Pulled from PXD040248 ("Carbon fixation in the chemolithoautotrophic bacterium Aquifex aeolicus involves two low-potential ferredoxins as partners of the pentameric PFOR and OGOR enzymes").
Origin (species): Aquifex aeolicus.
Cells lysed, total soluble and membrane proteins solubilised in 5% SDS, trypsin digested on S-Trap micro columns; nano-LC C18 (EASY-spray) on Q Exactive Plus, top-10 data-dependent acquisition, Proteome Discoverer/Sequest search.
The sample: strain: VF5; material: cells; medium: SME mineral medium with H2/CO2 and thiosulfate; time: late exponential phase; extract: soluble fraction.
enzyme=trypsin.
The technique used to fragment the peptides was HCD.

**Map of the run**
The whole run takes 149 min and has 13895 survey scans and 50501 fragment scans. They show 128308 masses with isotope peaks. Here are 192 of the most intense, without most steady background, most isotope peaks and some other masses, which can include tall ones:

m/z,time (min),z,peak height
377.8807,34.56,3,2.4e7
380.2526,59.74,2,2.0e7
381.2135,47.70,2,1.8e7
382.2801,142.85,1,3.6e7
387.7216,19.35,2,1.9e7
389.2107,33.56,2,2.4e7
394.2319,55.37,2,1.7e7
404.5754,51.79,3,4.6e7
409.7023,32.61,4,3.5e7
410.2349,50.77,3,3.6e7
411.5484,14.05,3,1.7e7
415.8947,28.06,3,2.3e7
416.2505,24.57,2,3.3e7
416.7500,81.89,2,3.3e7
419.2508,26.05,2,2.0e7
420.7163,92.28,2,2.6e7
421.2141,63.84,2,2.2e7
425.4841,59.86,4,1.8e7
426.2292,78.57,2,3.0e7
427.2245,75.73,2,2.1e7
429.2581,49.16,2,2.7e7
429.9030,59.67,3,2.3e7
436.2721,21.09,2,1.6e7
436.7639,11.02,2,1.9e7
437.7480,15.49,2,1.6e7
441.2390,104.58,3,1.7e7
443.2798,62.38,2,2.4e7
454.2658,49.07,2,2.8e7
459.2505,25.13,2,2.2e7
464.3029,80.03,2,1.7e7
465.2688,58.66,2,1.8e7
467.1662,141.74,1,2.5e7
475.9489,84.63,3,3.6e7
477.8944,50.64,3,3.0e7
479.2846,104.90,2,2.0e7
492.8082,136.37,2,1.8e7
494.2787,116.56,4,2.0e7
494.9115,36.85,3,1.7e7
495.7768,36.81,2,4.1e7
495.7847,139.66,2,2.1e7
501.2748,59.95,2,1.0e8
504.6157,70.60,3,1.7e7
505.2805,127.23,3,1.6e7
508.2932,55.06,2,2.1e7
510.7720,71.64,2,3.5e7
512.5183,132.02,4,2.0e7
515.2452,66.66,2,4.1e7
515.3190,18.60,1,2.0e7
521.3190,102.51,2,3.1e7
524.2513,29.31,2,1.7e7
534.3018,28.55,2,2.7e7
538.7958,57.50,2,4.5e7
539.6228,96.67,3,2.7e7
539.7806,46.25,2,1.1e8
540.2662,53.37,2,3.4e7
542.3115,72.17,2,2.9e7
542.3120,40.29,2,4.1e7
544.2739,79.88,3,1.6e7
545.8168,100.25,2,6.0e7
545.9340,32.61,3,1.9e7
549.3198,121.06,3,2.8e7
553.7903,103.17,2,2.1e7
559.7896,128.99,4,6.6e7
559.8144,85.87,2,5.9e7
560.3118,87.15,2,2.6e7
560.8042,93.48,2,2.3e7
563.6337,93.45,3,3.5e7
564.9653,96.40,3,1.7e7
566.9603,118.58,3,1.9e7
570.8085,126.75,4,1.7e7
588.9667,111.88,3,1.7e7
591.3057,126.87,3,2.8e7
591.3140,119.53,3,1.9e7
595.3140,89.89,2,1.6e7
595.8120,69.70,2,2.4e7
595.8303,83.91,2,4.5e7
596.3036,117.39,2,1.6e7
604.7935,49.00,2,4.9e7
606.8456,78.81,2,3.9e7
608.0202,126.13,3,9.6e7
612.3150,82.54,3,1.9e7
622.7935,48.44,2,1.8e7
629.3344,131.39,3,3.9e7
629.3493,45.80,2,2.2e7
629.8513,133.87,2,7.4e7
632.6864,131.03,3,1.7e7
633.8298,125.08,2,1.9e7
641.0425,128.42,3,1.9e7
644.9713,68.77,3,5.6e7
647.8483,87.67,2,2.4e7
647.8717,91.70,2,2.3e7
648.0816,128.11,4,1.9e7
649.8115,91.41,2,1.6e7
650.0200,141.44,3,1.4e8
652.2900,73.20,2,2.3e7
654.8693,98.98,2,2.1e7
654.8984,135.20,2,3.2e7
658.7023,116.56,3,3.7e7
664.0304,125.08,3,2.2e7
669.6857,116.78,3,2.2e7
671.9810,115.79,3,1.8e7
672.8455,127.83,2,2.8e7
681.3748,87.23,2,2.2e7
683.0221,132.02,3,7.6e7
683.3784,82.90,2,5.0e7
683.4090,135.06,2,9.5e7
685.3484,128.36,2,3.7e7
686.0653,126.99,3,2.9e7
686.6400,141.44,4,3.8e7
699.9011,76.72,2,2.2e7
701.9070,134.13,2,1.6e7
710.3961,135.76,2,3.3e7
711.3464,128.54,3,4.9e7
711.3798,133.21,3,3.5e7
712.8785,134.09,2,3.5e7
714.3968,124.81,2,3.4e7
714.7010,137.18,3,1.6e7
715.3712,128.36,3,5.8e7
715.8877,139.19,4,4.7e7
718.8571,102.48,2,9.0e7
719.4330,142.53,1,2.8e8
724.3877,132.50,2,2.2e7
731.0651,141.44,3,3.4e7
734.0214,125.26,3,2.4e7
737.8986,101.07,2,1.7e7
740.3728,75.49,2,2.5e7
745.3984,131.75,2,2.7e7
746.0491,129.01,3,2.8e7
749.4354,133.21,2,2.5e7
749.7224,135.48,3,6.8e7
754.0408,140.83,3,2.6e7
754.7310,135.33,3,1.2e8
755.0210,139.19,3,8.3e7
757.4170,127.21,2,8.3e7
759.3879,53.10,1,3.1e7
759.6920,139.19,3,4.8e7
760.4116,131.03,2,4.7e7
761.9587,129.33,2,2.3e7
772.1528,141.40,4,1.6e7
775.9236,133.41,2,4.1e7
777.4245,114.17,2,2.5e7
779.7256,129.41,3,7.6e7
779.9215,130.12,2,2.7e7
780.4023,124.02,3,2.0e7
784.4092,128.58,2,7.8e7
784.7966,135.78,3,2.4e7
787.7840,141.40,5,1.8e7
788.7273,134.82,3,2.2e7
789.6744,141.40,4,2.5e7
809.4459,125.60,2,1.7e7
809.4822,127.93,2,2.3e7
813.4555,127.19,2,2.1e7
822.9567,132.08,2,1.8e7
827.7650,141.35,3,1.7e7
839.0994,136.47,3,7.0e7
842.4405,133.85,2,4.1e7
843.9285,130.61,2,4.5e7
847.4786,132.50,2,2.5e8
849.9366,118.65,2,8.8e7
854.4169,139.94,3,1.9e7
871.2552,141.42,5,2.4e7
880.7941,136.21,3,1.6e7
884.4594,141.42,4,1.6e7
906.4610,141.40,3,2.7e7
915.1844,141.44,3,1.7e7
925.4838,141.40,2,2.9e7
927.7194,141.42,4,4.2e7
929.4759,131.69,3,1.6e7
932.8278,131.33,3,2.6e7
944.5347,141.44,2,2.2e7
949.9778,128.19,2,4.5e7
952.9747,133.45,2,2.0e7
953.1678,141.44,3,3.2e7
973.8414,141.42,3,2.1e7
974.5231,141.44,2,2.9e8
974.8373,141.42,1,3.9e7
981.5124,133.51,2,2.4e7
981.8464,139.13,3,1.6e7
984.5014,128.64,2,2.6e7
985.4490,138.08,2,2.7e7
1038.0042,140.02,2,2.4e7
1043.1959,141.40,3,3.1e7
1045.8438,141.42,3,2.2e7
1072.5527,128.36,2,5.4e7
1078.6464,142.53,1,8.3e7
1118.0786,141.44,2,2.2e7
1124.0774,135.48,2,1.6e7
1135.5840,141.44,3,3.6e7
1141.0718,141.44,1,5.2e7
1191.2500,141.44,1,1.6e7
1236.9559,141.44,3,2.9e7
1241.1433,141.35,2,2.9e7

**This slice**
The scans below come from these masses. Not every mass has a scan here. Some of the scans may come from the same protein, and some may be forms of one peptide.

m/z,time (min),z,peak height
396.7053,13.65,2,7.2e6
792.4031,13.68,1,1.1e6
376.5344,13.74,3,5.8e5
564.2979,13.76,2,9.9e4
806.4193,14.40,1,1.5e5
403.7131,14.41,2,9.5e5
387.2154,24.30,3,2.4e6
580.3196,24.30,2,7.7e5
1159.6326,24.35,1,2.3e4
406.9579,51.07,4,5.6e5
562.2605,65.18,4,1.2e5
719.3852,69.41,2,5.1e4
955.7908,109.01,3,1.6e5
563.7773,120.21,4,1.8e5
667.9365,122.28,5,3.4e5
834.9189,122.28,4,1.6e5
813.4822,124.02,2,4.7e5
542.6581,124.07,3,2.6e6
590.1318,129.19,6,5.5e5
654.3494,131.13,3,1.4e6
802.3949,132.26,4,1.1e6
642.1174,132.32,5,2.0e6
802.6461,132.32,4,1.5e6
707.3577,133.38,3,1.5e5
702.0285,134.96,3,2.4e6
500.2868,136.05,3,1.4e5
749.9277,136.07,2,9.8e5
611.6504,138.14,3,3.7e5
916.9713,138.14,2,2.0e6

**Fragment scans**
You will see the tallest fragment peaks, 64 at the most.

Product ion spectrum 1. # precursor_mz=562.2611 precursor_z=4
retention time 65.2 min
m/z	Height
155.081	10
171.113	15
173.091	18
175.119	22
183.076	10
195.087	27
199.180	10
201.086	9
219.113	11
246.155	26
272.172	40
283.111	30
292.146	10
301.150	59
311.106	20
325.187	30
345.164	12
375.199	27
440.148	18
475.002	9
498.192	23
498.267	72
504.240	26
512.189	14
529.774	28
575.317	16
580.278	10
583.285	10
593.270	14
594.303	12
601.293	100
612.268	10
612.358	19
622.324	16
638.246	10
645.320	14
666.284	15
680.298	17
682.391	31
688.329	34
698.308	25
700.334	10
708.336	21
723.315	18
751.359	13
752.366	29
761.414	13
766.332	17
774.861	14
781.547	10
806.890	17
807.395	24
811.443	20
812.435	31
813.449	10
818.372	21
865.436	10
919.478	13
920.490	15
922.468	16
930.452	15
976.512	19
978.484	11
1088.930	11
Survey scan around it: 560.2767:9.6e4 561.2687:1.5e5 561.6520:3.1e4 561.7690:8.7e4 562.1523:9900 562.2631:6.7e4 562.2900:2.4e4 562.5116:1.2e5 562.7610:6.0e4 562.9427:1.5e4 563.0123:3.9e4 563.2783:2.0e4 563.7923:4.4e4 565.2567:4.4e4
Top candidate: GHSESISMETEKEISPEEAR
Match confidence: firm, 99%
Protein: Aspartate-semialdehyde dehydrogenase (asd, O67716)
What each peak is: 173.091 (int(EA-CO)), 175.119 (y1), 183.076 (int(EA-H2O)), 195.087 (b2), 201.086 (int(EA)), 246.155 (y2), 292.146 (y5-H2O²⁺), 301.150 (y5²⁺), 375.199 (y3), 498.192 (b5), 504.240 (y4), 529.774 (y9²⁺), 583.285 (y5-H2O), 593.270 (b6-H2O), 594.303 (y10²⁺), 601.293 (y5), 680.298 (b7-H2O), 688.329 (y6), 698.308 (b7), 700.334 (y12-H2O²⁺), 723.315 (b13²⁺), 774.861 (y13²⁺), 818.372 (y14²⁺), 930.452 (y8)

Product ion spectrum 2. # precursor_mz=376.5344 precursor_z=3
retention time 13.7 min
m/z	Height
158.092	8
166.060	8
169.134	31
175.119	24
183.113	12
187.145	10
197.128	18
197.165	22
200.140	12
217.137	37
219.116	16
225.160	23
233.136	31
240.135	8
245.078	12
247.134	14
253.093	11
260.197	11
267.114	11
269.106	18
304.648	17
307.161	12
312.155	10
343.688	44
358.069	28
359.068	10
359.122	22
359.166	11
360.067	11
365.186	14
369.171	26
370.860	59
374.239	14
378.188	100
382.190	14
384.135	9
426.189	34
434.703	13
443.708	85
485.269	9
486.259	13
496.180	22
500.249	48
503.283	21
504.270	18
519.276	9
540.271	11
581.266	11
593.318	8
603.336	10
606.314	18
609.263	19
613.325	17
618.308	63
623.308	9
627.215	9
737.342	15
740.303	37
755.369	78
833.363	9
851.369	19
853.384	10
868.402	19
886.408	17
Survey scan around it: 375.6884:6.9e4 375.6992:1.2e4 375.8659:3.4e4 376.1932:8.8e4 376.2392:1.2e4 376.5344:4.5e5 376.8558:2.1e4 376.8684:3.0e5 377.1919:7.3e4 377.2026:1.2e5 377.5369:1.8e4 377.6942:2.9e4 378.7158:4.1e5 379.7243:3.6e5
Top candidate: KIMHDENIK
Match confidence: firm, 99%
Protein: Aspartate-semialdehyde dehydrogenase (asd, O67716)
What each peak is: 225.160 (b2-NH3), 245.078 (int(DE)), 247.134 (b4-NH3²⁺), 253.093 (int(HD)), 260.197 (y2), 269.106 (int(MH)), 304.648 (b5-NH3²⁺), 359.122 (int(DEN)), 369.171 (b6-NH3²⁺), 370.860 (precursor-NH3³⁺), 374.239 (y3), 378.188 (y6²⁺), 382.190 (int(IMH)), 384.135 (int(MHD)), 426.189 (b7-NH3²⁺), 434.703 (b7²⁺), 443.708 (y7²⁺), 485.269 (y4-H2O), 486.259 (y4-NH3), 496.180 (int(HDEN)), 500.249 (y8²⁺), 503.283 (y4), 618.308 (y5), 755.369 (y6), 851.369 (b7-NH3), 868.402 (b7), 886.408 (y7)

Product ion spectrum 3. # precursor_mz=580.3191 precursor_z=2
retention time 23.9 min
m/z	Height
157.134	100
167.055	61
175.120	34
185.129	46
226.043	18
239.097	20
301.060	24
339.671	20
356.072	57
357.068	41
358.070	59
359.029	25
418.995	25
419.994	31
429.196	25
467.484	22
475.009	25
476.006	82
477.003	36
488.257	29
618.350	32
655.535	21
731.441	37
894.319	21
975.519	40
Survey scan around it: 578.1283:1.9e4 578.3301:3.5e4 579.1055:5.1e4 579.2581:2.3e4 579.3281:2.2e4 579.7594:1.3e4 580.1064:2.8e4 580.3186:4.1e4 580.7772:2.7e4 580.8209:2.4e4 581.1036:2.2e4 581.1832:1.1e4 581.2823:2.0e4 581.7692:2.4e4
Top candidate: AIEDLKNQTK
Match confidence: good, 90%
Protein: Aspartate-semialdehyde dehydrogenase (asd, O67716)
What each peak is: 157.134 (a2), 185.129 (b2), 429.196 (b4), 488.257 (y8²⁺), 618.350 (y5), 731.441 (y6), 975.519 (y8)

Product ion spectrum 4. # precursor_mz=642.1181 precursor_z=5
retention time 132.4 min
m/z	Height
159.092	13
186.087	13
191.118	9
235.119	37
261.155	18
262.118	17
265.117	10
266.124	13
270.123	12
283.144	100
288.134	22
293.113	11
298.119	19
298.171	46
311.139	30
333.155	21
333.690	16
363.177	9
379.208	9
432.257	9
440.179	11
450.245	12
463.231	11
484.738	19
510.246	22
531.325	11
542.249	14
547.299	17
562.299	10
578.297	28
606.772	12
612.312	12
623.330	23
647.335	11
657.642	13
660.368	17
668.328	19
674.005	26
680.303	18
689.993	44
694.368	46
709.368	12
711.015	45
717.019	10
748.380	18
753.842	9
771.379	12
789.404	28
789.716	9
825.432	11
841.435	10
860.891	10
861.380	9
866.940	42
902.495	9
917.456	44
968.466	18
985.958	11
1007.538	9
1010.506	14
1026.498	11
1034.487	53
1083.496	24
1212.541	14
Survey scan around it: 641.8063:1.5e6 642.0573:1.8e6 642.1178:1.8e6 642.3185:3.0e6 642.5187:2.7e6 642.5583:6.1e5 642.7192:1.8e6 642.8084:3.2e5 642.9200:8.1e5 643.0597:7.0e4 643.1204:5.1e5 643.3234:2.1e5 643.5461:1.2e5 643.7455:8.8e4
Top candidate: FPHQIAFNALPHIDVFFEDGYTKEENK
Match confidence: firm, 99%
Protein: Aspartate-semialdehyde dehydrogenase (asd, O67716)
What each peak is: 261.155 (y2), 333.155 (int(AFN)), 363.177 (int(PHQ)), 379.208 (int(HQI)), 450.245 (int(HQIA)), 463.231 (int(PHID)), 484.738 (y8²⁺), 510.246 (b4), 542.249 (y9²⁺), 547.299 (int(PHQIA)), 562.299 (int(PHIDV)), 606.772 (y10²⁺), 623.330 (b5), 647.335 (y5), 657.642 (y16³⁺), 680.303 (y11²⁺), 689.993 (y17³⁺), 694.368 (b6), 709.368 (int(PHIDVF)), 748.380 (y6), 753.842 (y12²⁺), 841.435 (b7), 860.891 (y14²⁺), 968.466 (y8), 985.958 (y16²⁺), 1034.487 (y17²⁺), 1083.496 (y9), 1212.541 (y10)

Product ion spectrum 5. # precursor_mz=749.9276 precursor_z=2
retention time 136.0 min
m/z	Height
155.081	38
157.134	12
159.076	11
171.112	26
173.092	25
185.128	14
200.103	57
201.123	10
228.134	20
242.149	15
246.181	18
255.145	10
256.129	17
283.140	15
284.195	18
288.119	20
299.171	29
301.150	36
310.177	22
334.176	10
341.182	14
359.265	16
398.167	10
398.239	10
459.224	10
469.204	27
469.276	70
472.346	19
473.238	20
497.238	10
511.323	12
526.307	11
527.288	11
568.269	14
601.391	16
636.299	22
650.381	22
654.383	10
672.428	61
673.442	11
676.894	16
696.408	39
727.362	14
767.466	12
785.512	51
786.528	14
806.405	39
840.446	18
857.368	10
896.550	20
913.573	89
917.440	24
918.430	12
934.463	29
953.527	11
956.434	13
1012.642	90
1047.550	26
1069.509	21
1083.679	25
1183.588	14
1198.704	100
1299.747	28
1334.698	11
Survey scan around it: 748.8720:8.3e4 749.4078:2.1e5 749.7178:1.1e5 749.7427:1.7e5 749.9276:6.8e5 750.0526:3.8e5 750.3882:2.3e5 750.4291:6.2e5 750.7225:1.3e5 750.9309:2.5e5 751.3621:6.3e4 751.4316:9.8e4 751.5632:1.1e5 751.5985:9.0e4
Top candidate: GAATN[+0.9840]AVQIAELLVK
Match confidence: firm, 99%
Protein: Aspartate-semialdehyde dehydrogenase (asd, O67716)
What each peak is: 155.081 (int(AT-H2O)), 157.134 (int(IA-CO)), 171.112 (int(AV)), 173.092 (int(AT)), 185.128 (int(IA)), 200.103 (b3), 228.134 (int(VQ)), 242.149 (int(QI)), 246.181 (y2), 283.140 (b4-H2O), 288.119 (int(ATN[+0.9840])), 299.171 (int(AVQ)), 301.150 (b4), 359.265 (y3), 398.167 (b5-H2O), 469.204 (b6-H2O), 472.346 (y4), 568.269 (b7-H2O), 601.391 (y5), 650.381 (y12²⁺), 672.428 (y6), 676.894 (y13-H2O²⁺), 785.512 (y7), 896.550 (y8-NH3), 913.573 (y8), 1012.642 (y9), 1083.679 (y10), 1198.704 (y11), 1299.747 (y12)

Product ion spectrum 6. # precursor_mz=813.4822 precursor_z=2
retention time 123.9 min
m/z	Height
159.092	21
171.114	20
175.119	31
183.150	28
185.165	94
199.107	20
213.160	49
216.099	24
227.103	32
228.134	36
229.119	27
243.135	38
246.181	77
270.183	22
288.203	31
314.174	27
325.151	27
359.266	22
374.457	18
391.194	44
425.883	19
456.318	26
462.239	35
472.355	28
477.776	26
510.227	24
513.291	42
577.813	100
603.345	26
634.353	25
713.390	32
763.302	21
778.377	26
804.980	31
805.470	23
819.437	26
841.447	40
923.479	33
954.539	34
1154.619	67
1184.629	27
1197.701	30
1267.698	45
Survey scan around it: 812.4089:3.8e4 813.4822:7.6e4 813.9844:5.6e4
Compared with scan 5, the neutral mass is about 127.11 Da heavier. Shared peaks include that scan's y2, y3 and y4.
Top candidate: KGAATNAVQIAELLVK
Match confidence: firm, 99%
Protein: Aspartate-semialdehyde dehydrogenase (asd, O67716)
What each peak is: 171.114 (int(AV)), 185.165 (int(LV-CO)), 213.160 (int(LV)), 216.099 (int(TN)), 228.134 (int(VQ)), 243.135 (int(EL)), 246.181 (y2), 314.174 (int(IAE)), 359.266 (y3), 472.355 (y4), 477.776 (b10²⁺), 513.291 (b11²⁺), 577.813 (b12²⁺), 634.353 (b13²⁺), 713.390 (b8), 804.980 (precursor-NH3²⁺), 841.447 (b9), 954.539 (b10), 1154.619 (b12), 1267.698 (b13)

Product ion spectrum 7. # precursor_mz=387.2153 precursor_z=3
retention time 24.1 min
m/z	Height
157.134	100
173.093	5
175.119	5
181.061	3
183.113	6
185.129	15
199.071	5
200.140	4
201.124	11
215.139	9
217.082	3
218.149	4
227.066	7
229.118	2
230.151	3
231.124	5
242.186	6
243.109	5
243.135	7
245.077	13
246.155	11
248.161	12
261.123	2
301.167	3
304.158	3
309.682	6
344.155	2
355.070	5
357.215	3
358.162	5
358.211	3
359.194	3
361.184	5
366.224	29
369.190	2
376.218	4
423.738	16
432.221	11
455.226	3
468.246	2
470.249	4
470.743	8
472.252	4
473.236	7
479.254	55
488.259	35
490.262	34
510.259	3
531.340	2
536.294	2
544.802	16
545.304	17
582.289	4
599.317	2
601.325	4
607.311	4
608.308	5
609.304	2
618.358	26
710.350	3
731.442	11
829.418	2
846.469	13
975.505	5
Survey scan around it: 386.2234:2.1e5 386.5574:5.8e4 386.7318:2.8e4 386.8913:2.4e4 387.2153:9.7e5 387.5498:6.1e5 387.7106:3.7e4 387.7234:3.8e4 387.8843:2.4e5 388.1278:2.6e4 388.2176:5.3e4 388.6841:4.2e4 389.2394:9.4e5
The same neutral mass as scan 3, in a different charge state and at about the same time. Recurring here: that scan's b2, y5, y6, y8 and y8²⁺.
Top candidate: AIEDLKNQTK
Match confidence: firm, 99%
Protein: Aspartate-semialdehyde dehydrogenase (asd, O67716)
What each peak is: 157.134 (a2), 185.129 (b2), 201.124 (int(DL-CO)), 215.139 (int(IE-CO)), 217.082 (int(ED-CO)), 227.066 (int(ED-H2O)), 229.118 (int(DL)), 230.151 (y2-H2O), 242.186 (int(LK)), 243.109 (int(NQ)), 243.135 (int(IE)), 245.077 (int(ED)), 248.161 (y2), 301.167 (y5-NH3²⁺), 309.682 (y5²⁺), 344.155 (int(NQT)), 357.215 (y6-H2O²⁺), 358.162 (int(IED)), 358.211 (y3-H2O), 359.194 (y3-NH3), 366.224 (y6²⁺), 376.218 (y3), 423.738 (y7²⁺), 472.252 (y4-H2O), 473.236 (y4-NH3), 479.254 (y8-H2O²⁺), 488.259 (y8²⁺), 490.262 (y4), 536.294 (y9-NH3²⁺), 544.802 (y9²⁺), 545.304 (y9²⁺ 13C), 601.325 (y5-NH3), 618.358 (y5), 731.442 (y6), 846.469 (y7), 975.505 (y8)

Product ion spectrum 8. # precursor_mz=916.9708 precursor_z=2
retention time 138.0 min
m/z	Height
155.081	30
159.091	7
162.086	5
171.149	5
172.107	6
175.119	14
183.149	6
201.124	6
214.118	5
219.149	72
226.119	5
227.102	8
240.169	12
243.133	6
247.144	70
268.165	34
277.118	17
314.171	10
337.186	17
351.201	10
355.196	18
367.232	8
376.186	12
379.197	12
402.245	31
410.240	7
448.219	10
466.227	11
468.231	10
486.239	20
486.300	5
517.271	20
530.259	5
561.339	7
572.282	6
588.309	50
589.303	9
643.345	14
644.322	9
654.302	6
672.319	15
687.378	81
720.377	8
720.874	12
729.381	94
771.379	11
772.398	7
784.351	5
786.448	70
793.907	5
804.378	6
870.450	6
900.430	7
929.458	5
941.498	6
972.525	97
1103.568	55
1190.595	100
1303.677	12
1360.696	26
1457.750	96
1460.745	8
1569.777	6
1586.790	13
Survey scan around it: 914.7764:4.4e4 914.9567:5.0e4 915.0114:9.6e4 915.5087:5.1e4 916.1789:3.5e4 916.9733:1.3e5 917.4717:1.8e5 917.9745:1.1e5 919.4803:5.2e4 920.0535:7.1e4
Top candidate: VFEPGLSMWVVADNIR
Match confidence: firm, 99%
Protein: Aspartate-semialdehyde dehydrogenase (asd, O67716)
What each peak is: 155.081 (int(PG)), 159.091 (imm(W)), 175.119 (y1), 201.124 (int(LS)), 219.149 (a2), 227.102 (int(EP)), 247.144 (b2), 268.165 (int(PGL)), 277.118 (int(FE)), 355.196 (int(PGLS)), 376.186 (b3), 402.245 (y3), 486.239 (int(PGLSM)), 517.271 (y4), 530.259 (b5), 588.309 (y5), 643.345 (b6), 672.319 (int(PGLSMW)), 687.378 (y6), 720.377 (y13-H2O²⁺), 720.874 (y13-NH3²⁺), 729.381 (y13²⁺), 786.448 (y7), 793.907 (y14²⁺), 972.525 (y8), 1103.568 (y9), 1190.595 (y10), 1303.677 (y11), 1360.696 (y12), 1457.750 (y13), 1569.777 (y14-NH3), 1586.790 (y14)

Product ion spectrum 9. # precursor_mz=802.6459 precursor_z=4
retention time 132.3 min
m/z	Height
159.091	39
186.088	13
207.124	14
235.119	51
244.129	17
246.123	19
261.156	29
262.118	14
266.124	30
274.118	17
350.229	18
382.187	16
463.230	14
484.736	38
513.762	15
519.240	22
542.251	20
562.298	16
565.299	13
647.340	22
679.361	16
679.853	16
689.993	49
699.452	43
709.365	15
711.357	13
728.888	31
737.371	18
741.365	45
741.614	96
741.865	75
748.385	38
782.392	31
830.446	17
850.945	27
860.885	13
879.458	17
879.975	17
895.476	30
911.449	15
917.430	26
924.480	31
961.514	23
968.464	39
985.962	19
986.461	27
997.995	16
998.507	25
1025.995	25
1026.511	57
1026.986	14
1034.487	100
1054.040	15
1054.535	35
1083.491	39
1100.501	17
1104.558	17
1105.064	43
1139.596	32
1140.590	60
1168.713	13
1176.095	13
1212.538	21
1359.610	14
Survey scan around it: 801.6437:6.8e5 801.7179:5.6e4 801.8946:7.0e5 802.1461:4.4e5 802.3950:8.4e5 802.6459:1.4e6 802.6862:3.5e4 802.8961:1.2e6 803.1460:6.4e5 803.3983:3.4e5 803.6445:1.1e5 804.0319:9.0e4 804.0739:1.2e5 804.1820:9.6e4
Top candidate: FPHQIAFNALPHIDVFFEDGYTKEENK via the M+1 peak
Match confidence: firm, 99%
Protein: Aspartate-semialdehyde dehydrogenase (asd, O67716)
What each peak is: 186.088 (int(NA)), 207.124 (int(PH-CO)), 235.119 (int(PH)), 244.129 (y2-NH3), 261.156 (y2), 262.118 (int(FN)), 266.124 (int(HQ)), 382.187 (b3), 463.230 (int(PHID)), 484.736 (y8²⁺), 513.762 (b9²⁺), 519.240 (y4), 542.251 (y9²⁺), 562.298 (int(PHIDV)), 647.340 (y5), 689.993 (y17³⁺), 709.365 (int(PHIDVF)), 741.365 (y25⁴⁺), 741.614 (y25⁴⁺ 13C), 741.865 (y25⁴⁺ 13C2), 748.385 (y6), 850.945 (b15²⁺), 860.885 (y14²⁺), 911.449 (y7), 917.430 (y15²⁺), 924.480 (b16²⁺), 968.464 (y8), 985.962 (y16²⁺), 986.461 (y16²⁺ 13C), 1026.511 (b9), 1034.487 (y17²⁺), 1054.040 (b18-NH3²⁺), 1054.535 (b18-NH3²⁺ 13C), 1083.491 (y9), 1139.596 (b10), 1140.590 (b10 13C), 1212.538 (y10), 1359.610 (y11)

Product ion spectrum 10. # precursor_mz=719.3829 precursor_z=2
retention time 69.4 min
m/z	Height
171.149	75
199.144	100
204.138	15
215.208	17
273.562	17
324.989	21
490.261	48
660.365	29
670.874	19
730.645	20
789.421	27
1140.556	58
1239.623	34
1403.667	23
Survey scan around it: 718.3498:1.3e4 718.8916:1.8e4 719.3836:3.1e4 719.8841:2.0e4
Top candidate: VVVSTYQ[+0.9840]AVSGAGAK
Match confidence: good, 90%
Protein: Aspartate-semialdehyde dehydrogenase (asd, O67716)
What each peak is: 171.149 (a2), 199.144 (b2), 490.261 (y6), 660.365 (y8), 1140.556 (y12), 1239.623 (y13)

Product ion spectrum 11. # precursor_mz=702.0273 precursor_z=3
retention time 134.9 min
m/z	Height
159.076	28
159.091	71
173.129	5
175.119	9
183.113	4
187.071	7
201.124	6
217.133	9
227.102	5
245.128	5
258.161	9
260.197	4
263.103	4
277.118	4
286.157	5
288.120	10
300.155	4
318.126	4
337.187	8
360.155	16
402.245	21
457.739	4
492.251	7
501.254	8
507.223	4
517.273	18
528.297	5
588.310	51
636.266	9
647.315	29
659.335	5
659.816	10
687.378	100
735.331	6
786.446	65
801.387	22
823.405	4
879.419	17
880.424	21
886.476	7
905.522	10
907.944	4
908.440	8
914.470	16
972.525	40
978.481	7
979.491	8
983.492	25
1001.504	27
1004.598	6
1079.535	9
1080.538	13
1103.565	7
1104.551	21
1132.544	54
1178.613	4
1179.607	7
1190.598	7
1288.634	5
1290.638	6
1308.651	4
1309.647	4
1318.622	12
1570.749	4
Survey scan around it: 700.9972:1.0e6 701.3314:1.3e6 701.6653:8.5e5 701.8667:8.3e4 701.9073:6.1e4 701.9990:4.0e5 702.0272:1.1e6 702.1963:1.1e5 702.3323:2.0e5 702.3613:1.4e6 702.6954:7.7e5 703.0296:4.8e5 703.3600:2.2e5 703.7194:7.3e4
Against scan 8, the neutral mass is about 271.13 Da heavier. Recurring here: scan 8's y3, y4, y5, y6, y7, y8, y9 and y10. Moved by the same mass: scan 8's b3 to 647.315 (b5 here), b5 to 801.387 (b7 here), b6 to 914.470 (b8 here).
Top candidate: DRVFEPGLSMWVVADNIR
Match confidence: firm, 99%
Protein: Aspartate-semialdehyde dehydrogenase (asd, O67716)
What each peak is: 159.091 (imm(W)), 173.129 (int(LS-CO)), 175.119 (y1), 183.113 (int(LS-H2O)), 187.071 (int(AD)), 201.124 (int(LS)), 227.102 (int(EP)), 258.161 (int(WV-CO)), 277.118 (int(FE)), 286.157 (int(WV)), 318.126 (int(MW)), 402.245 (y3), 457.739 (b8²⁺), 492.251 (b9-H2O²⁺), 501.254 (b9²⁺), 517.273 (y4), 588.310 (y5), 647.315 (b5), 659.816 (b11²⁺), 687.378 (y6), 786.446 (y7), 801.387 (b7), 886.476 (a8), 914.470 (b8), 972.525 (y8), 983.492 (b9-H2O), 1001.504 (b9), 1103.565 (y9), 1104.551 (a10), 1132.544 (b10), 1190.598 (y10), 1318.622 (b11)
Likely also present: TGEPFDFEVTVGYMHMLK, 3+, precursor 701.00. Ions: 159.076 (b2), 260.197 (y2), 288.120 (b3), 528.297 (y4), 659.335 (y5), 879.419 (y7), 1079.535 (y9), 1178.613 (y10)

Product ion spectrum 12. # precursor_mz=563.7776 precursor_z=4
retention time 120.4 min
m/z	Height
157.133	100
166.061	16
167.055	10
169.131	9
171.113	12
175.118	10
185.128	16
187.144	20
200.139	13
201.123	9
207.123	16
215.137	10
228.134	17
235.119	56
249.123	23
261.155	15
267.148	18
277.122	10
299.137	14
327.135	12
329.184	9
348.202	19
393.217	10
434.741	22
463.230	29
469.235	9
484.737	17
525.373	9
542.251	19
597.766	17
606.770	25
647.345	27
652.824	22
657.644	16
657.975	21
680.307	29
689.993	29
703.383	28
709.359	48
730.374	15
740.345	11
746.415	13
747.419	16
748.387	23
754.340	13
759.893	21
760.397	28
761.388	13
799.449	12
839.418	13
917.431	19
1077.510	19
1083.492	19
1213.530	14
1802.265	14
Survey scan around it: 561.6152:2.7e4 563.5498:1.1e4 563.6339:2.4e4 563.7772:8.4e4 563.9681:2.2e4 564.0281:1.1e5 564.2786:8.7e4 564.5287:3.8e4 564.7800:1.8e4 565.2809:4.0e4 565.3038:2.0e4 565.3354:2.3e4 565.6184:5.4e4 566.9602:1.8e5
Against scan 4, this peptide measures about 954.47 Da lighter. Recurring here: scan 4's y6, y8²⁺, y9, y9²⁺, y10²⁺, y11²⁺, y16³⁺ and y17³⁺.
Top candidate: ALPHIDVFFEDGYTKEENK
Match confidence: firm, 99%
Protein: Aspartate-semialdehyde dehydrogenase (asd, O67716)
What each peak is: 157.133 (a2), 185.128 (b2), 261.155 (y2), 348.202 (int(LPH)), 463.230 (int(PHID)), 484.737 (y8²⁺), 542.251 (y9²⁺), 597.766 (y10-H2O²⁺), 606.770 (y10²⁺), 647.345 (b6), 657.644 (y16³⁺), 657.975 (y16³⁺ 13C), 680.307 (y11²⁺), 689.993 (y17³⁺), 730.374 (y6-H2O), 746.415 (b7), 748.387 (y6), 917.431 (y15²⁺), 1083.492 (y9)

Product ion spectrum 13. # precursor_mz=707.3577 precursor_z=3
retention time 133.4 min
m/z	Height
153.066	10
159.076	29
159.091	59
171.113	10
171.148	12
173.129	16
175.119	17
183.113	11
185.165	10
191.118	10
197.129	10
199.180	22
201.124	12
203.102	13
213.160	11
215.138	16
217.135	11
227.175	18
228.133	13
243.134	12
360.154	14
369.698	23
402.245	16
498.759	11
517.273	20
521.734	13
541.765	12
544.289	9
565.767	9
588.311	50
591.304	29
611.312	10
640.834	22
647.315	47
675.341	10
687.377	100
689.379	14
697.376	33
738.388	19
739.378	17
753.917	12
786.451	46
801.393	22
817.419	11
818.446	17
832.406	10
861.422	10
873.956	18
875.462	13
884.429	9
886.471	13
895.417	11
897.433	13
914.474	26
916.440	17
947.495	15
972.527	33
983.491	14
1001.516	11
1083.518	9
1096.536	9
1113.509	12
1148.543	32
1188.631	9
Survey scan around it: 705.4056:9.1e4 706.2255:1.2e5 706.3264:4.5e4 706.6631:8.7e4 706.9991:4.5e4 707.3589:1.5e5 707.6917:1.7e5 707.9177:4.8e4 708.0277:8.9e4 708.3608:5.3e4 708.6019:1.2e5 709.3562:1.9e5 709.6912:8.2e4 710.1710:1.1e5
Compared with scan 11, this peptide measures about 15.99 Da heavier. Recurring here: that scan's b8, y1, y3, y4, y5, y6, y7 and y8. Shifted by that mass: that scan's b10 to 1148.543.
Top candidate: DRVFEPGLSM[+15.9949]WVVADNIR
Match confidence: firm, 99%
Protein: Aspartate-semialdehyde dehydrogenase (asd, O67716)
What each peak is: 159.091 (imm(W)), 171.113 (int(GL)), 173.129 (int(LS-CO)), 175.119 (y1), 183.113 (int(LS-H2O)), 201.124 (int(LS)), 228.133 (int(NI)), 402.245 (y3), 517.273 (y4), 565.767 (b10-H2O²⁺), 588.311 (y5), 647.315 (b5), 687.377 (y6), 786.451 (y7), 801.393 (b7), 914.474 (b8), 972.527 (y8), 983.491 (b9-H2O), 1148.543 (b10)

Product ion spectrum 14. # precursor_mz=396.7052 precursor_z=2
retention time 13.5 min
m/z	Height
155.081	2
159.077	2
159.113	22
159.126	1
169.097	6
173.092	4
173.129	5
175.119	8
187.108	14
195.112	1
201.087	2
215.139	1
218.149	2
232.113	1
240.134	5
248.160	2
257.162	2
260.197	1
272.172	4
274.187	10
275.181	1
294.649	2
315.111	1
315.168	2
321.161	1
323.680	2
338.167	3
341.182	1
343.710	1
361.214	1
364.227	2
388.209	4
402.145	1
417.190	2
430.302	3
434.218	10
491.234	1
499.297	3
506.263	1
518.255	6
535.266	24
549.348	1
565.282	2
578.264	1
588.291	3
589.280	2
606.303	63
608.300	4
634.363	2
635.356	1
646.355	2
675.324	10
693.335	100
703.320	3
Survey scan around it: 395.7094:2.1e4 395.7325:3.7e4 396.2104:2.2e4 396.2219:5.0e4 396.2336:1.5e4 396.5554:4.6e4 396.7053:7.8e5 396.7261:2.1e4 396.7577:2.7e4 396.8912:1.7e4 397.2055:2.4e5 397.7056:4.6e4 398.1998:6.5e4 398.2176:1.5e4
Top candidate: VSATC[+57.0215]VR
Match confidence: firm, 99%
Protein: Aspartate-semialdehyde dehydrogenase (asd, O67716)
What each peak is: 155.081 (int(AT-H2O)), 159.077 (int(SA)), 159.113 (a2), 169.097 (b2-H2O), 173.092 (int(AT)), 175.119 (y1), 187.108 (b2), 240.134 (b3-H2O), 257.162 (y2-NH3), 274.187 (y2), 294.649 (y5-H2O²⁺), 338.167 (y6-H2O²⁺), 341.182 (b4-H2O), 417.190 (y3-NH3), 434.218 (y3), 535.266 (y4), 588.291 (y5-H2O), 589.280 (y5-NH3), 606.303 (y5), 675.324 (y6-H2O), 693.335 (y6)

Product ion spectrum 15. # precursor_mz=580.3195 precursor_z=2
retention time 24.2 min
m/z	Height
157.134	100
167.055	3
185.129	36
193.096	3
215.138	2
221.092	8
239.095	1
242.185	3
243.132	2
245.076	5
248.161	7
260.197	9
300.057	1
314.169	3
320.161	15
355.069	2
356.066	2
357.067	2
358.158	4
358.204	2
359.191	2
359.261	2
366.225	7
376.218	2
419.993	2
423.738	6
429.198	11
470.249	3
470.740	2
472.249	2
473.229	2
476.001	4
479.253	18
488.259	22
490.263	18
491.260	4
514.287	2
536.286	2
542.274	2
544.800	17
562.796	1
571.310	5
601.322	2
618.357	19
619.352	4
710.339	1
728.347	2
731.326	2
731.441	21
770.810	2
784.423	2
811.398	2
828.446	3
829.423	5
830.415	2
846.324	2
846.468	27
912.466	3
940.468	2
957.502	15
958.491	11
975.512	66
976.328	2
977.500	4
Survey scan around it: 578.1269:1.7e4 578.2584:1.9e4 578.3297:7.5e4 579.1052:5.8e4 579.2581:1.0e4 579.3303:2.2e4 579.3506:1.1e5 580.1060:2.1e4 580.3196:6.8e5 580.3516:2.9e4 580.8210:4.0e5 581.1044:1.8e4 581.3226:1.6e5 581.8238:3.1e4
Same neutral mass as scan 7, in a different charge state and at about the same time. Recurring here: that scan's y5, y6, y6²⁺, y7, y7²⁺, y8, y8²⁺ and y9²⁺.
Top candidate: AIEDLKNQTK
Match confidence: firm, 99%
Protein: Aspartate-semialdehyde dehydrogenase (asd, O67716)
What each peak is: 157.134 (a2), 185.129 (b2), 215.138 (int(IE-CO)), 242.185 (int(LK)), 243.132 (int(IE)), 245.076 (int(ED)), 248.161 (y2), 314.169 (b3), 358.158 (int(IED)), 359.191 (y3-NH3), 366.225 (y6²⁺), 376.218 (y3), 423.738 (y7²⁺), 429.198 (b4), 472.249 (y4-H2O), 479.253 (y8-H2O²⁺), 488.259 (y8²⁺), 490.263 (y4), 536.286 (y9-NH3²⁺), 544.800 (y9²⁺), 571.310 (precursor-H2O²⁺), 618.357 (y5), 731.441 (y6), 784.423 (b7), 846.468 (y7), 957.502 (y8-H2O), 958.491 (y8-NH3), 975.512 (y8)

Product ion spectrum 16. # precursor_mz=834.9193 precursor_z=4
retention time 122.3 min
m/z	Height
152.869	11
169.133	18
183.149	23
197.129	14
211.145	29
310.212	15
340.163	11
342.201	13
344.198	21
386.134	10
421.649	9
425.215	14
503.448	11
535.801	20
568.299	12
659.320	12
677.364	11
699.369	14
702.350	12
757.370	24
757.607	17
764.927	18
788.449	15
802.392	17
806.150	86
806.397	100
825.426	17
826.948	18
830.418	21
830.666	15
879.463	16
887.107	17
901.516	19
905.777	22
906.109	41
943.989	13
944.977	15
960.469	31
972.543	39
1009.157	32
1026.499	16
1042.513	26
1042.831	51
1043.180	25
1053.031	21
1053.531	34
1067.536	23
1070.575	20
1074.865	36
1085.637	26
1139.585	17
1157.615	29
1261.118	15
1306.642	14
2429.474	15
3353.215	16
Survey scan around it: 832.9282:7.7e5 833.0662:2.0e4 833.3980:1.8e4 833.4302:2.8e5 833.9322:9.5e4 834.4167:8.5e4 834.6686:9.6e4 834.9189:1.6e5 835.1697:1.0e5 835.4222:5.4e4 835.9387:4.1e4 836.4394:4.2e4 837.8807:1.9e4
Top candidate: IPVFYGHSESISMETEKEISPEEAREVLK via the M+2 peak
Match confidence: good, 90%
Protein: Aspartate-semialdehyde dehydrogenase (asd, O67716)
What each peak is: 183.149 (a2), 211.145 (b2), 310.212 (b3), 342.201 (int(EVL)), 344.198 (int(PVF)), 535.801 (y9²⁺), 659.320 (b12²⁺), 677.364 (b6), 702.350 (y18³⁺), 806.150 (y28⁴⁺), 806.397 (y28⁴⁺ 13C), 879.463 (y15²⁺), 905.777 (y24³⁺), 906.109 (y24³⁺ 13C), 943.989 (y16²⁺), 1009.157 (y26³⁺), 1053.031 (y18²⁺), 1053.531 (y18²⁺ 13C), 1070.575 (y9), 1139.585 (y10-H2O), 1157.615 (y10), 1261.118 (y22²⁺)

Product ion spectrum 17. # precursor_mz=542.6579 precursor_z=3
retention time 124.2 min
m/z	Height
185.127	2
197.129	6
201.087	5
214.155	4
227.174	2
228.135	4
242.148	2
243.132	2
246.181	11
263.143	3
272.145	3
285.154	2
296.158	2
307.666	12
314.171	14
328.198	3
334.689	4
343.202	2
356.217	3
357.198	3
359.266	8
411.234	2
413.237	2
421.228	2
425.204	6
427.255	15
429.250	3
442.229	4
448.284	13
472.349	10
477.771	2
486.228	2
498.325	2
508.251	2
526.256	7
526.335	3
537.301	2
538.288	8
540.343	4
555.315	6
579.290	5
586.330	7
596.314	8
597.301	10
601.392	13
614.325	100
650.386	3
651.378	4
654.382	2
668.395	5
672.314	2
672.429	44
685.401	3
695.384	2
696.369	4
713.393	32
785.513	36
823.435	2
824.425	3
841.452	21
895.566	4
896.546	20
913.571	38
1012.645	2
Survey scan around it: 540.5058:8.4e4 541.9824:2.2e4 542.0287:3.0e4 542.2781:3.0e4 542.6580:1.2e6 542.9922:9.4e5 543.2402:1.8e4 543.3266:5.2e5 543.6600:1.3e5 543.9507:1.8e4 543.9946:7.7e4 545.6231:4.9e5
Same neutral mass as scan 6, at another charge and at about the same time. The peaks in common include that scan's b8, b9, b10²⁺, y2, y3 and y4.
Top candidate: KGAATNAVQIAELLVK
Match confidence: firm, 99%
Protein: Aspartate-semialdehyde dehydrogenase (asd, O67716)
What each peak is: 185.127 (int(IA)), 201.087 (int(AE)), 214.155 (int(QI-CO)), 227.174 (int(LL)), 228.135 (int(VQ)), 242.148 (int(QI)), 243.132 (int(EL)), 246.181 (y2), 263.143 (b6-H2O²⁺), 272.145 (b6²⁺), 285.154 (int(NAV)), 296.158 (int(IAE-H2O)), 307.666 (b7²⁺), 314.171 (int(IAE)), 328.198 (b4), 356.217 (int(ELL)), 357.198 (b8²⁺), 359.266 (y3), 411.234 (b5-H2O), 421.228 (b9²⁺), 427.255 (int(IAEL)), 429.250 (b5), 442.229 (int(QIAE)), 448.284 (y8-H2O²⁺), 472.349 (y4), 477.771 (b10²⁺), 526.256 (b6-NH3), 586.330 (a7), 596.314 (b7-H2O), 597.301 (b7-NH3), 601.392 (y5), 614.325 (b7), 672.429 (y6), 685.401 (y13²⁺), 695.384 (b8-H2O), 696.369 (b8-NH3), 713.393 (b8), 785.513 (y7), 823.435 (b9-H2O), 824.425 (b9-NH3), 841.452 (b9), 895.566 (y8-H2O), 896.546 (y8-NH3), 913.571 (y8), 1012.645 (y9)

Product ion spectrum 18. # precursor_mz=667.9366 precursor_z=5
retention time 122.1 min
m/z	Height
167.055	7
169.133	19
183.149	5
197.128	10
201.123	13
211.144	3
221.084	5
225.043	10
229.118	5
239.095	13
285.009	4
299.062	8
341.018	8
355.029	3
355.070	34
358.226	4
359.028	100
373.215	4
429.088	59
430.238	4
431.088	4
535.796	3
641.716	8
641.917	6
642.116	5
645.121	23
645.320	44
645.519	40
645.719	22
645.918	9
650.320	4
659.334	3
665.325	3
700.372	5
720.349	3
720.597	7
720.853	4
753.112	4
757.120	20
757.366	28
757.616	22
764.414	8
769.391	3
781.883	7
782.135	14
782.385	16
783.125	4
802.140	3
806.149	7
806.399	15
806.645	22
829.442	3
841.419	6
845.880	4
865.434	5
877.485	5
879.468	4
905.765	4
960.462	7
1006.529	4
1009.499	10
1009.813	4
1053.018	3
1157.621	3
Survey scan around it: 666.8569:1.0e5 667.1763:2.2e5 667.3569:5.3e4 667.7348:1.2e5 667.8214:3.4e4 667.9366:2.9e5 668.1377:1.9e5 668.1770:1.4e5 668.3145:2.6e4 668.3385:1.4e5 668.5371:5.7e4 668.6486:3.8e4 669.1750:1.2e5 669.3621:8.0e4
Top candidate: IPVFYGHSESISMETEKEISPEEAREVLK via the M+1 peak
Match confidence: good, 85%
Protein: Aspartate-semialdehyde dehydrogenase (asd, O67716)
What each peak is: 183.149 (a2), 211.144 (b2), 358.226 (y6²⁺), 535.796 (y9²⁺), 645.121 (y28⁵⁺), 645.320 (y28⁵⁺ 13C), 645.519 (y28⁵⁺ 13C2), 645.719 (y28⁵⁺ 13C3), 650.320 (b12-H2O²⁺), 659.334 (b12²⁺), 700.372 (y12²⁺), 764.414 (y13²⁺), 879.468 (y15²⁺), 905.765 (y24³⁺), 1009.499 (y17²⁺), 1053.018 (y18²⁺), 1157.621 (y10)

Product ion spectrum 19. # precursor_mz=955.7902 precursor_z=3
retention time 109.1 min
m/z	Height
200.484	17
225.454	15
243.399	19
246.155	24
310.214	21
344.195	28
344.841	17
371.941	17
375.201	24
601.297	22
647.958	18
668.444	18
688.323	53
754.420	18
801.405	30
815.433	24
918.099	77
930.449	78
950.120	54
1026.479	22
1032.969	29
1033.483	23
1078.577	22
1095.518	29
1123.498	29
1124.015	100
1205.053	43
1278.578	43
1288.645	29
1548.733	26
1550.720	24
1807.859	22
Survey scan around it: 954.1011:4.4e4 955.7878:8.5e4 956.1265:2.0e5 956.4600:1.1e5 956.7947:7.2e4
Against scan 1, the neutral mass is about 619.33 Da heavier. Recurring here: that scan's y2, y3, y5, y6 and y8. Shifted by that mass, divided by the ion's charge: scan 1's b13²⁺ to 1032.969 (b18²⁺ here).
Top candidate: IPVFYGHSESISMETEKEISPEEAR
Match confidence: firm, 99%
Protein: Aspartate-semialdehyde dehydrogenase (asd, O67716)
What each peak is: 246.155 (y2), 310.214 (b3), 344.195 (int(PVF)), 375.201 (y3), 601.297 (y5), 688.323 (y6), 801.405 (y7), 918.099 (y24³⁺), 930.449 (y8), 950.120 (precursor-NH3³⁺), 1026.479 (y18²⁺), 1032.969 (b18²⁺), 1123.498 (y20²⁺), 1124.015 (b20-H2O²⁺), 1205.053 (y21²⁺), 1278.578 (y22²⁺), 1288.645 (y11), 1548.733 (y13)

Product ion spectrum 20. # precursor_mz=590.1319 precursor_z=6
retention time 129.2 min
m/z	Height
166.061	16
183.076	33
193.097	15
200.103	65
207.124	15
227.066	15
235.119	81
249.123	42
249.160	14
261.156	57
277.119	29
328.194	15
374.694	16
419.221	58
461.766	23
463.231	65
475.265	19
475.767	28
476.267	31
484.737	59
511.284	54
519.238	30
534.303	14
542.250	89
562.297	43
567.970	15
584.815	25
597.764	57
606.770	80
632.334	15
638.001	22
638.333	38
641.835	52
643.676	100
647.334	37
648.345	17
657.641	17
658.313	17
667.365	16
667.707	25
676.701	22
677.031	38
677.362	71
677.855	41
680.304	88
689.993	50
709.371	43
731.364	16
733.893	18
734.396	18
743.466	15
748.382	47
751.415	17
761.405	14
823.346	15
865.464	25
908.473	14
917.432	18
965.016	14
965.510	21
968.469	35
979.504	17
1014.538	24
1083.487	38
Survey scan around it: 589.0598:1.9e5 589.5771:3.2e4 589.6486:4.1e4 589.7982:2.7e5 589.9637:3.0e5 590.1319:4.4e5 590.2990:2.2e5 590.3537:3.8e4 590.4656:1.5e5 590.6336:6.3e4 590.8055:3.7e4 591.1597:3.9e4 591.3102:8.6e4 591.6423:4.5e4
Top candidate: AQKFPHQIAFNALPHIDVFFEDGYTKEENK via the M+2 peak
Match confidence: firm, 99%
Protein: Aspartate-semialdehyde dehydrogenase (asd, O67716)
What each peak is: 183.076 (b2-NH3), 200.103 (b2), 207.124 (int(PH-CO)), 235.119 (int(PH)), 249.123 (int(FE-CO)), 261.156 (y2), 277.119 (int(FE)), 328.194 (b3), 374.694 (y6²⁺), 419.221 (b7²⁺), 463.231 (int(PHID)), 475.265 (b4), 475.767 (b8²⁺), 476.267 (b8²⁺ 13C), 484.737 (y8²⁺), 511.284 (b9²⁺), 519.238 (y4), 542.250 (y9²⁺), 562.297 (int(PHIDV)), 584.815 (b10²⁺), 597.764 (y10-H2O²⁺), 606.770 (y10²⁺), 641.835 (b11²⁺), 643.676 (b17³⁺), 647.334 (y5), 657.641 (y16³⁺), 676.701 (b18³⁺), 677.031 (b18³⁺ 13C), 677.362 (b12²⁺), 680.304 (y11²⁺), 689.993 (y17³⁺), 709.371 (b6), 731.364 (y6-NH3), 733.893 (b13²⁺), 734.396 (b13²⁺ 13C), 748.382 (y6), 917.432 (y15²⁺), 965.016 (b17²⁺), 965.510 (b17²⁺ 13C), 968.469 (y8), 1014.538 (b18²⁺), 1083.487 (y9)

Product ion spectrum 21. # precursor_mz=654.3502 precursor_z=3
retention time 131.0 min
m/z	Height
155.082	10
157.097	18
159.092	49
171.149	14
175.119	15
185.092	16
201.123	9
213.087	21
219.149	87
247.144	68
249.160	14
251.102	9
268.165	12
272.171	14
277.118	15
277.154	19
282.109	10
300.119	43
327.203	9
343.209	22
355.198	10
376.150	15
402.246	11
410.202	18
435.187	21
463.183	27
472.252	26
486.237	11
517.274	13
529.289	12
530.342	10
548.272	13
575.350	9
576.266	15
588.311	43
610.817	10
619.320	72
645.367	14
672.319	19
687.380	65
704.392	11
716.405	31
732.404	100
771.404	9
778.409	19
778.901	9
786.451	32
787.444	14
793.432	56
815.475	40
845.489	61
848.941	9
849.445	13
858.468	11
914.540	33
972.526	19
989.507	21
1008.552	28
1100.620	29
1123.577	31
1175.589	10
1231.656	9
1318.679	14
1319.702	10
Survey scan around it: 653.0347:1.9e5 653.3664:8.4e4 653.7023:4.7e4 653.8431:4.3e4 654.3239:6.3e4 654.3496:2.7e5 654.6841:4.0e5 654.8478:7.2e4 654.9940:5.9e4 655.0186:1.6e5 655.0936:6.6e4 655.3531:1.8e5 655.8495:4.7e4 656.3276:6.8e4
Against scan 8, this peptide measures about 128.10 Da heavier. The peaks in common include that scan's b2. Shifted by that mass: that scan's y3 to 530.342 (y4 here), y4 to 645.367 (y5 here), y5 to 716.405 (y6 here), y6 to 815.475 (y7 here), y7 to 914.540 (y8 here).
Top candidate: VFEPGLSMWVVADNIRK
Match confidence: firm, 99%
Protein: Aspartate-semialdehyde dehydrogenase (asd, O67716)
What each peak is: 159.092 (imm(W)), 219.149 (a2), 247.144 (b2), 268.165 (int(PGL)), 355.198 (int(PGLS)), 486.237 (int(PGLSM)), 529.289 (y14³⁺), 530.342 (y4), 645.367 (y5), 672.319 (int(PGLSMW)), 716.405 (y6), 793.432 (y14²⁺), 815.475 (y7), 848.941 (y15-H2O²⁺), 849.445 (y15-NH3²⁺), 914.540 (y8), 1100.620 (y9), 1231.656 (y10), 1318.679 (y11)

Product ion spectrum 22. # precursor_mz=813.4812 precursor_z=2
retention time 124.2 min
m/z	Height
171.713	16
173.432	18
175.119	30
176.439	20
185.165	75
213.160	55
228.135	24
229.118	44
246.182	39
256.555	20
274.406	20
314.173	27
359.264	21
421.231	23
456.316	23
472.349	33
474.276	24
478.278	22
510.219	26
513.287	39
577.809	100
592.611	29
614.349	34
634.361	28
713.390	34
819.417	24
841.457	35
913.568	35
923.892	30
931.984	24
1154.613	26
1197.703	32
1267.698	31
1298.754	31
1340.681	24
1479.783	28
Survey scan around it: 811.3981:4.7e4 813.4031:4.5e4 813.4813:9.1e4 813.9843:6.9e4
Same precursor as scan 6 and at about the same time. Recurring here: that scan's b11²⁺, b12, b12²⁺, b13, b13²⁺, y2, y3 and y4.
Top candidate: KGAATNAVQIAELLVK
Match confidence: firm, 99%
Protein: Aspartate-semialdehyde dehydrogenase (asd, O67716)
What each peak is: 185.165 (int(LV-CO)), 213.160 (int(LV)), 228.135 (int(VQ)), 246.182 (y2), 314.173 (int(IAE)), 359.264 (y3), 421.231 (b9²⁺), 472.349 (y4), 513.287 (b11²⁺), 577.809 (b12²⁺), 634.361 (b13²⁺), 713.390 (b8), 841.457 (b9), 913.568 (y8), 1154.613 (b12), 1197.703 (y11), 1267.698 (b13), 1298.754 (y12)

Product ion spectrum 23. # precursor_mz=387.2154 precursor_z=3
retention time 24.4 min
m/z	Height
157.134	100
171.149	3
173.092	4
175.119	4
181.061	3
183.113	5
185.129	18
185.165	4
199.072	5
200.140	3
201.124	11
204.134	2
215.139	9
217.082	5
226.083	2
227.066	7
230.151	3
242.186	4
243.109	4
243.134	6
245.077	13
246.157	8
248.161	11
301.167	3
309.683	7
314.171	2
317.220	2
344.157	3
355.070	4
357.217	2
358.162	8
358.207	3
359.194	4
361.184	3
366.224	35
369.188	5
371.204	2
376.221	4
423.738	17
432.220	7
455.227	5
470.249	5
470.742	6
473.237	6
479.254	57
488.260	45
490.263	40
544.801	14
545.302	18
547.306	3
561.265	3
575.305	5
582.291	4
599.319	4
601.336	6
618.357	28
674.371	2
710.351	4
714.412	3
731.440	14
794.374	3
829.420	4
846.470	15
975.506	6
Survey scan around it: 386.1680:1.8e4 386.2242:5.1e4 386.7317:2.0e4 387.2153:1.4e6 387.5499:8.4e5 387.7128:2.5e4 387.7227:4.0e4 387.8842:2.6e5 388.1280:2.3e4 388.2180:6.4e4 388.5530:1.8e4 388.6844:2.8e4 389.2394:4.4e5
Same neutral mass as scan 15, in a different charge state and at about the same time. The peaks in common include scan 15's y5, y6, y6²⁺, y7, y7²⁺, y8, y8²⁺ and y9²⁺.
Top candidate: AIEDLKNQTK
Match confidence: firm, 99%
Protein: Aspartate-semialdehyde dehydrogenase (asd, O67716)
What each peak is: 157.134 (a2), 185.129 (b2), 215.139 (int(IE-CO)), 217.082 (int(ED-CO)), 227.066 (int(ED-H2O)), 230.151 (y2-H2O), 242.186 (int(LK)), 243.109 (int(NQ)), 243.134 (int(IE)), 245.077 (int(ED)), 248.161 (y2), 301.167 (y5-NH3²⁺), 309.683 (y5²⁺), 314.171 (b3), 344.157 (int(NQT)), 357.217 (y6-H2O²⁺), 358.162 (int(IED)), 358.207 (y3-H2O), 359.194 (y3-NH3), 366.224 (y6²⁺), 371.204 (int(KNQ)), 376.221 (y3), 423.738 (y7²⁺), 473.237 (y4-NH3), 479.254 (y8-H2O²⁺), 488.260 (y8²⁺), 490.263 (y4), 544.801 (y9²⁺), 545.302 (y9²⁺ 13C), 601.336 (y5-NH3), 618.357 (y5), 714.412 (y6-NH3), 731.440 (y6), 846.470 (y7), 975.506 (y8)

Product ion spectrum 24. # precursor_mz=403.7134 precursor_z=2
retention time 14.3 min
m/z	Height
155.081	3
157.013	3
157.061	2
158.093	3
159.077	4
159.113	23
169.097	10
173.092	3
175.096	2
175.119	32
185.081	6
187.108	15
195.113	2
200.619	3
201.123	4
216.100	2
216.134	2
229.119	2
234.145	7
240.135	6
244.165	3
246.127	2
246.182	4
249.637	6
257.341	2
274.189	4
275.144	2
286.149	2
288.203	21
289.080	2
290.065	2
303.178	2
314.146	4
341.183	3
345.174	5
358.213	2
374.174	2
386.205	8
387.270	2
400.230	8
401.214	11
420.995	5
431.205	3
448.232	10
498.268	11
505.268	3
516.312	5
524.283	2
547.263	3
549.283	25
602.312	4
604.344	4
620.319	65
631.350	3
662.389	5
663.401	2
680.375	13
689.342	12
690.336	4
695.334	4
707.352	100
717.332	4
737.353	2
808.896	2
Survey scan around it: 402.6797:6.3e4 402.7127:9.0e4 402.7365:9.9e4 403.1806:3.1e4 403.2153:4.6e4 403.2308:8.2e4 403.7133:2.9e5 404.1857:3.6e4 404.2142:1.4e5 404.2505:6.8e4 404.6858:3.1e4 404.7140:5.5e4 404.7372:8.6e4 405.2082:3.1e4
Against scan 14, the neutral mass is about 14.02 Da heavier. Shared peaks include scan 14's b2, y1 and y2. Moved by the same mass: that scan's y3 to 448.232, y4 to 549.283, y5 to 620.319, y6 to 707.352.
Top candidate: VSATC[+71.0371]VR
Match confidence: good, 90%
Protein: Aspartate-semialdehyde dehydrogenase (asd, O67716)
What each peak is: 155.081 (int(AT-H2O)), 158.093 (y1-NH3), 159.077 (int(SA)), 159.113 (a2), 169.097 (b2-H2O), 173.092 (int(AT)), 175.119 (y1), 187.108 (b2), 240.135 (b3-H2O), 274.189 (y2), 275.144 (y4²⁺), 341.183 (b4-H2O), 345.174 (y6-H2O²⁺), 431.205 (y3-NH3), 448.232 (y3), 549.283 (y4), 602.312 (y5-H2O), 620.319 (y5), 689.342 (y6-H2O), 707.352 (y6)

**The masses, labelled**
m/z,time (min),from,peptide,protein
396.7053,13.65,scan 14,VSATC[+57.0215]VR,asd
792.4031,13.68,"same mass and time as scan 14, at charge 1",VSATC[+57.0215]VR,asd
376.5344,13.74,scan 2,KIMHDENIK,asd
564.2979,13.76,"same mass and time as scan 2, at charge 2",KIMHDENIK,asd
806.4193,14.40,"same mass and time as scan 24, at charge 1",VSATC[+71.0371]VR,asd
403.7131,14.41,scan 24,VSATC[+71.0371]VR,asd
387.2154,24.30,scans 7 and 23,AIEDLKNQTK,asd
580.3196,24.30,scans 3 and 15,AIEDLKNQTK,asd
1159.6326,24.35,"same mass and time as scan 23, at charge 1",AIEDLKNQTK,asd
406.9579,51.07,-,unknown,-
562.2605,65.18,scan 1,GHSESISMETEKEISPEEAR,asd
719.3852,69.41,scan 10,VVVSTYQ[+0.9840]AVSGAGAK,asd
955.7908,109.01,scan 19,IPVFYGHSESISMETEKEISPEEAR,asd
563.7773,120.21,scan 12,ALPHIDVFFEDGYTKEENK,asd
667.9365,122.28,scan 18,IPVFYGHSESISMETEKEISPEEAREVLK via the M+1 peak,asd
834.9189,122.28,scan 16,IPVFYGHSESISMETEKEISPEEAREVLK via the M+2 peak,asd
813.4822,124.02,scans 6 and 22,KGAATNAVQIAELLVK,asd
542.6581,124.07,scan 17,KGAATNAVQIAELLVK,asd
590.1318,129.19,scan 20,AQKFPHQIAFNALPHIDVFFEDGYTKEENK via the M+2 peak,asd
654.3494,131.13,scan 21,VFEPGLSMWVVADNIRK,asd
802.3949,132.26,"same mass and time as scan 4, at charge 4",FPHQIAFNALPHIDVFFEDGYTKEENK,asd
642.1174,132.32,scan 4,FPHQIAFNALPHIDVFFEDGYTKEENK,asd
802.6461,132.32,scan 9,FPHQIAFNALPHIDVFFEDGYTKEENK via the M+1 peak,asd
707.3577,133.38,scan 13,DRVFEPGLSM[+15.9949]WVVADNIR,asd
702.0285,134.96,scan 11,DRVFEPGLSMWVVADNIR,asd
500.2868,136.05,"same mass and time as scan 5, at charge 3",GAATN[+0.9840]AVQIAELLVK,asd
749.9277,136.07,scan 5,GAATN[+0.9840]AVQIAELLVK,asd
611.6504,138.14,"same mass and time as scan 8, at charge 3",VFEPGLSMWVVADNIR,asd
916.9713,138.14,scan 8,VFEPGLSMWVVADNIR,asd

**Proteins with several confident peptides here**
- Scans 1, 2, 3, 4, 5, 6, 7, 8, 9, 10, 11, 12, 13, 14, 15, 16, 17, 18, 19, 20, 21, 22, 23 and 24: 15 peptides of Aspartate-semialdehyde dehydrogenase (asd, O67716). These scans cover residues 152-176, 187-216, 223-267 and 303-336 of its 340 residues.